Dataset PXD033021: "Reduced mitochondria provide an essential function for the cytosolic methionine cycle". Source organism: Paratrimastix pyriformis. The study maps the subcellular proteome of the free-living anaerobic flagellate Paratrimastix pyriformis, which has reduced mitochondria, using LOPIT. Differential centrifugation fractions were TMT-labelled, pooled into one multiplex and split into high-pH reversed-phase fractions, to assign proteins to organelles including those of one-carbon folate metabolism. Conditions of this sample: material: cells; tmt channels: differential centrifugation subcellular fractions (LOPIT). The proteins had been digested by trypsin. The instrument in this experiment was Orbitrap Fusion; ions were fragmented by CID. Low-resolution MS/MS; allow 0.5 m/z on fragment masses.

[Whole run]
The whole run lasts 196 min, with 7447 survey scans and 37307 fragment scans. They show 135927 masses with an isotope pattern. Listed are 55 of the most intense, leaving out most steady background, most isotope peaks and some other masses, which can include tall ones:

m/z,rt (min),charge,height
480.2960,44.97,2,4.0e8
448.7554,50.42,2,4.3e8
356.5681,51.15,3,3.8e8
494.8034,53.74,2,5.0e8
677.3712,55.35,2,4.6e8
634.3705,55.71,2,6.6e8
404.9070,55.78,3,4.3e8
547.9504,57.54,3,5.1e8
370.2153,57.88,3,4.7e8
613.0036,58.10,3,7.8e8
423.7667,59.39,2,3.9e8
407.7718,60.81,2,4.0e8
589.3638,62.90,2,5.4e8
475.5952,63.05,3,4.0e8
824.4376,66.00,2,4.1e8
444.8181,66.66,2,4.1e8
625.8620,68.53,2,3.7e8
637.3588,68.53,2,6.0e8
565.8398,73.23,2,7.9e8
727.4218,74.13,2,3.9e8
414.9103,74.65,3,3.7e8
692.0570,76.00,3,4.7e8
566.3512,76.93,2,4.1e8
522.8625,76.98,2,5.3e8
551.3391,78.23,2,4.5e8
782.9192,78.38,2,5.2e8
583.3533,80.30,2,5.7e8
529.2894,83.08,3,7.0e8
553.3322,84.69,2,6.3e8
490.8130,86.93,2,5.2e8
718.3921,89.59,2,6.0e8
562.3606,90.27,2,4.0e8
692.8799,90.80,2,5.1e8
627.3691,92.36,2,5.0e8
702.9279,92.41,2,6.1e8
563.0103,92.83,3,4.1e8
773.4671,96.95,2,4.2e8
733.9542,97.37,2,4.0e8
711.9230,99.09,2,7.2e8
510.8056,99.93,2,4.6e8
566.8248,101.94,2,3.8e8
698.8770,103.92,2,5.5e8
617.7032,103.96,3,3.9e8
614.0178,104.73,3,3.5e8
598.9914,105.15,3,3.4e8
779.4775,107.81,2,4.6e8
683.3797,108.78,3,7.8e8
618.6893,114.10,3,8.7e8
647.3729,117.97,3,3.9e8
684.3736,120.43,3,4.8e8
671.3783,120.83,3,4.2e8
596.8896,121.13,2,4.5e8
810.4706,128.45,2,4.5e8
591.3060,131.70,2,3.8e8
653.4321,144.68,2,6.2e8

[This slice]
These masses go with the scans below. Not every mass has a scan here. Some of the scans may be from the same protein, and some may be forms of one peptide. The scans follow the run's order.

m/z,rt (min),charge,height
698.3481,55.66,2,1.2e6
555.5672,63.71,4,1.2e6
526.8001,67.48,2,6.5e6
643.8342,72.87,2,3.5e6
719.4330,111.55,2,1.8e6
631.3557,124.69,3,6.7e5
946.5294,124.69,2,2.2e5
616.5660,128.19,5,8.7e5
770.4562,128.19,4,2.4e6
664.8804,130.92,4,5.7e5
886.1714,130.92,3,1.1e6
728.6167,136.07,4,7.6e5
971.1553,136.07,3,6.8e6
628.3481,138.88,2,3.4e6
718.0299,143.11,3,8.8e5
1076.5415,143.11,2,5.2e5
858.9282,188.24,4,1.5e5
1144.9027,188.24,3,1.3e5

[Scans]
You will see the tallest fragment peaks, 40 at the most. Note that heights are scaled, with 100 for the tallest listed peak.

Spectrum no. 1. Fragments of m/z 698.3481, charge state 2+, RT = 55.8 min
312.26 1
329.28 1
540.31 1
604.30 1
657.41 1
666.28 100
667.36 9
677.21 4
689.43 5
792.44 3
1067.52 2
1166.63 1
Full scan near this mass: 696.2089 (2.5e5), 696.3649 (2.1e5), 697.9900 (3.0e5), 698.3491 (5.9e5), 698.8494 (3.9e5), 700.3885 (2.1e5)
Candidate: [TMT6plex]-SAGFAEM[Oxidation]GAPGR
Est. probability: 90%
Fragment ions:
precursor-18^2	689.43
b6	792.44
b9	1067.52
y3	329.28

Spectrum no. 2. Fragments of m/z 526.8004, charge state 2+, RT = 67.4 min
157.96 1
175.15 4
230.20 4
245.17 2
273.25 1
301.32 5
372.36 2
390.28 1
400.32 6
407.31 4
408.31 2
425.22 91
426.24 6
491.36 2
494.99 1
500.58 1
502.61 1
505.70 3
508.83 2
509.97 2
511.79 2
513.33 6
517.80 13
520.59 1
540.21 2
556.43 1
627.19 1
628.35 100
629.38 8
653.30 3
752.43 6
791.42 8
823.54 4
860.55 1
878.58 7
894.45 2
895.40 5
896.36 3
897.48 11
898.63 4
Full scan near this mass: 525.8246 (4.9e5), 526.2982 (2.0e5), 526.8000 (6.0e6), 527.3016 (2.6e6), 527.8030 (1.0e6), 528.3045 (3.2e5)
Candidate: [TMT6plex]-AVLDYSR
Est. probability: 99%
Fragment ions:
b4	628.35
y3	425.22
precursor-18^2	517.80
b5	791.42
b4 iso1	629.38
b6	878.58
b2	400.32
y6	752.43
b3	513.33
y3 iso1	426.24
b1	301.32
y1	175.15
y3-18	407.31
y5	653.30
y2-17	245.17
a1	273.25

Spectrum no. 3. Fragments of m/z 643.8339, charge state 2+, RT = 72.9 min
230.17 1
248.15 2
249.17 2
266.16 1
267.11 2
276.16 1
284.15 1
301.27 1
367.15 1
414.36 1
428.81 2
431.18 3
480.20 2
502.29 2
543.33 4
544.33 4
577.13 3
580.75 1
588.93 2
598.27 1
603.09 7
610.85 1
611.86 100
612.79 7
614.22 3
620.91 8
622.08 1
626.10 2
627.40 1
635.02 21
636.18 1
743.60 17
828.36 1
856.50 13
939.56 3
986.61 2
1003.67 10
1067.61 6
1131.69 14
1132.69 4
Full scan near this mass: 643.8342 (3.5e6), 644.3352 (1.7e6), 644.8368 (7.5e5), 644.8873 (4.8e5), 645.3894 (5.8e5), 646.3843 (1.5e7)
Candidate: [TMT6plex]-ALEAEIM[Oxidation]QH
Est. probability: 99%
Fragment ions:
precursor-18^2	635.02
b5	743.60
b8	1131.69
b6	856.50
b7	1003.67
y4	544.33
b3	543.33
b8 iso1	1132.69
b4	614.22
y3	431.18
y2-17	267.11

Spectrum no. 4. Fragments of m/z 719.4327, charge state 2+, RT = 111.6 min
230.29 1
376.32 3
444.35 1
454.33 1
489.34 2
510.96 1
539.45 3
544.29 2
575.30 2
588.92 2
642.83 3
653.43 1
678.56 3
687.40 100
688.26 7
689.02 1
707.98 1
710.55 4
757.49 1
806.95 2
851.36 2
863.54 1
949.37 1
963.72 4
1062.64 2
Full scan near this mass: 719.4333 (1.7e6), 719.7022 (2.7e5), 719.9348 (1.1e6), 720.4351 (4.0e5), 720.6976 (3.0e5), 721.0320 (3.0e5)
Candidate: [TMT6plex]-TLMM[Oxidation]NLLK[TMT6plex]
Est. probability: 90%
Fragment ions:
precursor-18^2	710.55
y1	376.32
y2	489.34
b3	575.30
b7	1062.64
b2	444.35

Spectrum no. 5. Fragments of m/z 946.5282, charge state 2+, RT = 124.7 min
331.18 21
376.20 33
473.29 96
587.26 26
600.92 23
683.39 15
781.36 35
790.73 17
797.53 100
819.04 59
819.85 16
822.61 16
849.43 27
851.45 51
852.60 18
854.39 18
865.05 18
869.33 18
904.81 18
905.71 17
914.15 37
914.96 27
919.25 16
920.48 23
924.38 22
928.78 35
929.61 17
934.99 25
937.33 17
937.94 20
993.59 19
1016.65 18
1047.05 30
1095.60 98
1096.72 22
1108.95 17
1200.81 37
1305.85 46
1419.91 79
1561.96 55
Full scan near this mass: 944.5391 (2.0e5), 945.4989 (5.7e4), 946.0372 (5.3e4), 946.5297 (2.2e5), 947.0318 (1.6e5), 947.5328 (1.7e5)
Candidate: [TMT6plex]-TPFGGC[Carbamidomethyl]VFPINPK[TMT6plex]
Est. probability: 99%
Fragment ions:
y5	797.53
b8	1095.60
y2	473.29
b11	1419.91
y12	1561.96
b10	1305.85
y12^2	781.36
y1	376.20
b6	849.43
y3	587.26
a7	920.48
b8 iso1	1096.72
b1	331.18
precursor-18^2	937.33
y4-17	683.39

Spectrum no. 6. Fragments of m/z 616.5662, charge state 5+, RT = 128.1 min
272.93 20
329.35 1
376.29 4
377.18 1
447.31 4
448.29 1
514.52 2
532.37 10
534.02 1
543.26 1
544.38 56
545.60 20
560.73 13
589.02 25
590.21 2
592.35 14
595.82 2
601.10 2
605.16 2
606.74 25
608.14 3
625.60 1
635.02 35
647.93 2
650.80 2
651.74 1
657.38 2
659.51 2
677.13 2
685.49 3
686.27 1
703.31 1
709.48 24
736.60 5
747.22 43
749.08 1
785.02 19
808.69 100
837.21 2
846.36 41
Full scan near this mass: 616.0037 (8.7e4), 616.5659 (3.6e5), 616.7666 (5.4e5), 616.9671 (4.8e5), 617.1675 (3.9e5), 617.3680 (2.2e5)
Candidate: [TMT6plex]-AYPSIHAC[Carbamidomethyl]PDK[TMT6plex]IELAIIAIPAK[TMT6plex]
Est. probability: 90%
Fragment ions:
y3	544.38
b16^3	747.22
b15^3	709.48
y3^2	272.93
y2	447.31
y1	376.29
b14^3	685.49
y14^3	650.80
b13^3	647.93
y1 iso1	377.18
y2 iso1	448.29

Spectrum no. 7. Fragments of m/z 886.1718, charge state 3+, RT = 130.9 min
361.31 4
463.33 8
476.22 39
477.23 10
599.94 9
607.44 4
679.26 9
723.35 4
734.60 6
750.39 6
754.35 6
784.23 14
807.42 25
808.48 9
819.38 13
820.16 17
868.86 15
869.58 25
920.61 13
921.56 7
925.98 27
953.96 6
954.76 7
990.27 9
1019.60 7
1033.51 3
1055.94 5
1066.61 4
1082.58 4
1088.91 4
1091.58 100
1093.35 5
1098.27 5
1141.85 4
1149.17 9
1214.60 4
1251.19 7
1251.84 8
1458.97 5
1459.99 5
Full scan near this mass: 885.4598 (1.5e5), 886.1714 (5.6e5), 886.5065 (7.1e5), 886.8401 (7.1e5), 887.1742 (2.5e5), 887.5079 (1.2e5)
Candidate: [TMT6plex]-MN[Deamidated]AFFK[TMT6plex]PATVAVIGASESK[TMT6plex]
Est. probability: 95%
Fragment ions:
y17^2	1091.58
b2	476.22
b13^2	925.98
y6	807.42
b12^2	868.86
b10^2	784.23
b11^2	819.38
y7	920.61
b2 iso1	477.23
y6 iso1	808.48
b6^2	599.94
y4	679.26
y2	463.33
y7 iso1	921.56
y8	1019.60
y5	750.39
b9^2	734.60
b14^2	953.96
y13	1458.97
y16^2	1055.94
y13 iso1	1459.99
b1	361.31

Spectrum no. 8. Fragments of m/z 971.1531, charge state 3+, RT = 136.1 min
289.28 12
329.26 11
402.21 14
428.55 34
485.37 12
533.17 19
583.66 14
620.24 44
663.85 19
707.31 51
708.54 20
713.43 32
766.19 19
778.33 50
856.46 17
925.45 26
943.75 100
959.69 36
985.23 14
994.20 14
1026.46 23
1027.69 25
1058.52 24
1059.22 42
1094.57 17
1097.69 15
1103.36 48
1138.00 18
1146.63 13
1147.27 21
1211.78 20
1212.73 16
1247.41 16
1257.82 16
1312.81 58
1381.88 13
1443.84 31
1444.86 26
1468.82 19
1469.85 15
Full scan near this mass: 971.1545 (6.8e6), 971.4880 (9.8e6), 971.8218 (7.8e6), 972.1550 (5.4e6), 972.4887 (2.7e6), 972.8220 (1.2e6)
Candidate: [TMT6plex]-VVGPNC[Carbamidomethyl]LGC[Carbamidomethyl]ASVSGLNATFASSMINR
Est. probability: 99%
Fragment ions:
b17^2 or y18^2	943.75
y6	707.31
y7	778.33
b20^2	1103.36
y5	620.24
b2 or b6^2	428.55
b12	1443.84
b12 iso1	1444.86
y8	925.45
b19-18^2	1058.52
y9 or b8	1026.46
y11	1211.78
b13^2	766.19
y4	533.17
y14	1468.82
b6	856.46
b10	1257.82
y11 iso1	1212.73
y14 iso1	1469.85
y10	1097.69
b18^2	994.20
y3	402.21
b18-18^2	985.23
b21^2	1146.63
y13	1381.88
b3	485.37
y2	289.28
b1	329.26

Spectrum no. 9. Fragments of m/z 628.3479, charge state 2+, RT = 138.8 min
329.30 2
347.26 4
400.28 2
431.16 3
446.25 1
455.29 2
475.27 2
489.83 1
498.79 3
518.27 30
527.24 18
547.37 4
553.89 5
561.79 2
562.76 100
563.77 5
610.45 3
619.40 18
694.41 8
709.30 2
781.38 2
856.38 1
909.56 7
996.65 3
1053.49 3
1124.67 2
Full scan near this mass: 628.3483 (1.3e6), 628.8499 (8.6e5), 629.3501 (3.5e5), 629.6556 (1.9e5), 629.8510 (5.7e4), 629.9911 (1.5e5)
Candidate: [TMT6plex]-VAFFSQSGAL
Est. probability: 99%
Fragment ions:
precursor-18^2	619.40
b4	694.41
b6	909.56
b3	547.37
y4	347.26
b7	996.65
b8	1053.49
b2	400.28
b5	781.38
y5	475.27
b9	1124.67

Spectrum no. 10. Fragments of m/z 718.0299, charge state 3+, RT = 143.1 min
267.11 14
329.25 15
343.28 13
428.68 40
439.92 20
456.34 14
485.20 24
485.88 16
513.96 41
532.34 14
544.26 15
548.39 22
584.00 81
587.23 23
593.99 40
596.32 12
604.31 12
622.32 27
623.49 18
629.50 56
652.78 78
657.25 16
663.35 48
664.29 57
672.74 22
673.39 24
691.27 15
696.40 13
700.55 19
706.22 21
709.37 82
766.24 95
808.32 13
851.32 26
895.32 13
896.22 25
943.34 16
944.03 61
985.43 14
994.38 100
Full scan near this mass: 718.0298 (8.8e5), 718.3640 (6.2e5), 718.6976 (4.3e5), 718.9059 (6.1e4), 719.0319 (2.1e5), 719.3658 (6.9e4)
Compared with scan 8, this peptide measures about 759.37 Da lighter. Shared peaks include scan 8's b1, b3, b13^2 and b18^2. Moved by the same mass: scan 8's y13 to 622.32 (y6 here), y14 to 709.37 (y7 here).
Candidate: [TMT6plex]-VVGPNC[Carbamidomethyl]LGC[Carbamidomethyl]ASVSGLNATF
Est. probability: 99%
Fragment ions:
b18^2	994.38
b13^2	766.24
y7	709.37
b10^2	629.50
b8^2	513.96
b9^2	593.99
y6	622.32
b15^2	851.32
b3	485.20
b11^2	672.74
b17^2	943.34
y7-18	691.27
b1	329.25
y2	267.11
y8	808.32
y9	895.32
b5	696.40
y6-18	604.31

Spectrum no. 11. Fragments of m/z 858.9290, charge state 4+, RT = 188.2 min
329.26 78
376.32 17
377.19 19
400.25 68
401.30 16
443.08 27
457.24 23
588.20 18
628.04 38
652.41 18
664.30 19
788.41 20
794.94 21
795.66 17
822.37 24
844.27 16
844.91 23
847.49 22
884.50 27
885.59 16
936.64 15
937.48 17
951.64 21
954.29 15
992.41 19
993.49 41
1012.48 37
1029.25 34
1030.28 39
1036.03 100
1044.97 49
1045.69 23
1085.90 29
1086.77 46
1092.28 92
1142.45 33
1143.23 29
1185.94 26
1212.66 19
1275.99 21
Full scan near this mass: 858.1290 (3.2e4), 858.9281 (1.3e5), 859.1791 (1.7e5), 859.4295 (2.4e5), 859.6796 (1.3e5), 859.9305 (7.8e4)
Candidate: [TMT6plex]-AVPQC[Carbamidomethyl]VSDC[Carbamidomethyl]VDAGVQGAIILSAGFAEMGAPGR
Est. probability: 90%
Fragment ions:
y3	329.26
y4 or b2	400.25
y22^2	1044.97
b18^2	1029.25
b20^2	1142.45
b6	884.50
b21^2	1185.94
y5	457.24
b13^2	794.94
y20^2	951.64
y8	788.41
y10	992.41
y6	588.20
b6 iso1	885.59

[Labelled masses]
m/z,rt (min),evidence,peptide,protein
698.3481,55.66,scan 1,[TMT6plex]-SAGFAEM[Oxidation]GAPGR,Acetyl-CoA synthetase (A0ABQ8UX06)
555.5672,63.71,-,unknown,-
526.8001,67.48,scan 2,[TMT6plex]-AVLDYSR,Acetyl-CoA synthetase (A0ABQ8UX06)
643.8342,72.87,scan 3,[TMT6plex]-ALEAEIM[Oxidation]QH,Acetyl-CoA synthetase (A0ABQ8UX06)
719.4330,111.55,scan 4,[TMT6plex]-TLMM[Oxidation]NLLK[TMT6plex],Acetyl-CoA synthetase (A0ABQ8UX06)
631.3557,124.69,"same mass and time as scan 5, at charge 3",[TMT6plex]-TPFGGC[Carbamidomethyl]VFPINPK[TMT6plex],Acetyl-CoA synthetase (A0ABQ8UX06)
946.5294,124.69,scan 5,[TMT6plex]-TPFGGC[Carbamidomethyl]VFPINPK[TMT6plex],Acetyl-CoA synthetase (A0ABQ8UX06)
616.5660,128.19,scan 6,[TMT6plex]-AYPSIHAC[Carbamidomethyl]PDK[TMT6plex]IELAIIAIPAK[TMT6plex],Acetyl-CoA synthetase (A0ABQ8UX06)
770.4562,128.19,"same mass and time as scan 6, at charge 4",[TMT6plex]-AYPSIHAC[Carbamidomethyl]PDK[TMT6plex]IELAIIAIPAK[TMT6plex],Acetyl-CoA synthetase (A0ABQ8UX06)
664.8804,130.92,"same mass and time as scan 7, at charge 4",[TMT6plex]-MN[Deamidated]AFFK[TMT6plex]PATVAVIGASESK[TMT6plex],Acetyl-CoA synthetase (A0ABQ8UX06)
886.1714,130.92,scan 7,[TMT6plex]-MN[Deamidated]AFFK[TMT6plex]PATVAVIGASESK[TMT6plex],Acetyl-CoA synthetase (A0ABQ8UX06)
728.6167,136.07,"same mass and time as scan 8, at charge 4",[TMT6plex]-VVGPNC[Carbamidomethyl]LGC[Carbamidomethyl]ASVSGLNATFASSMINR,Acetyl-CoA synthetase (A0ABQ8UX06)
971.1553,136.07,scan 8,[TMT6plex]-VVGPNC[Carbamidomethyl]LGC[Carbamidomethyl]ASVSGLNATFASSMINR,Acetyl-CoA synthetase (A0ABQ8UX06)
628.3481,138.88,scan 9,[TMT6plex]-VAFFSQSGAL,Acetyl-CoA synthetase (A0ABQ8UX06)
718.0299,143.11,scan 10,[TMT6plex]-VVGPNC[Carbamidomethyl]LGC[Carbamidomethyl]ASVSGLNATF,Acetyl-CoA synthetase (A0ABQ8UX06)
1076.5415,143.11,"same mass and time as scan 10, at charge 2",[TMT6plex]-VVGPNC[Carbamidomethyl]LGC[Carbamidomethyl]ASVSGLNATF,Acetyl-CoA synthetase (A0ABQ8UX06)
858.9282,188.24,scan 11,[TMT6plex]-AVPQC[Carbamidomethyl]VSDC[Carbamidomethyl]VDAGVQGAIILSAGFAEMGAPGR,Acetyl-CoA synthetase (A0ABQ8UX06)
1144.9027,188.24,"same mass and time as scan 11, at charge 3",[TMT6plex]-AVPQC[Carbamidomethyl]VSDC[Carbamidomethyl]VDAGVQGAIILSAGFAEMGAPGR,Acetyl-CoA synthetase (A0ABQ8UX06)

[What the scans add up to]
- Scans 1, 2, 3, 4, 5, 6, 7, 8, 9, 10 and 11: 11 peptides of Acetyl-CoA synthetase (PAPYR_1269, A0ABQ8UX06). These scans cover residues 138-156, 161-181, 190-252, 260-285, 288-297 and 300-306 of its 862 residues.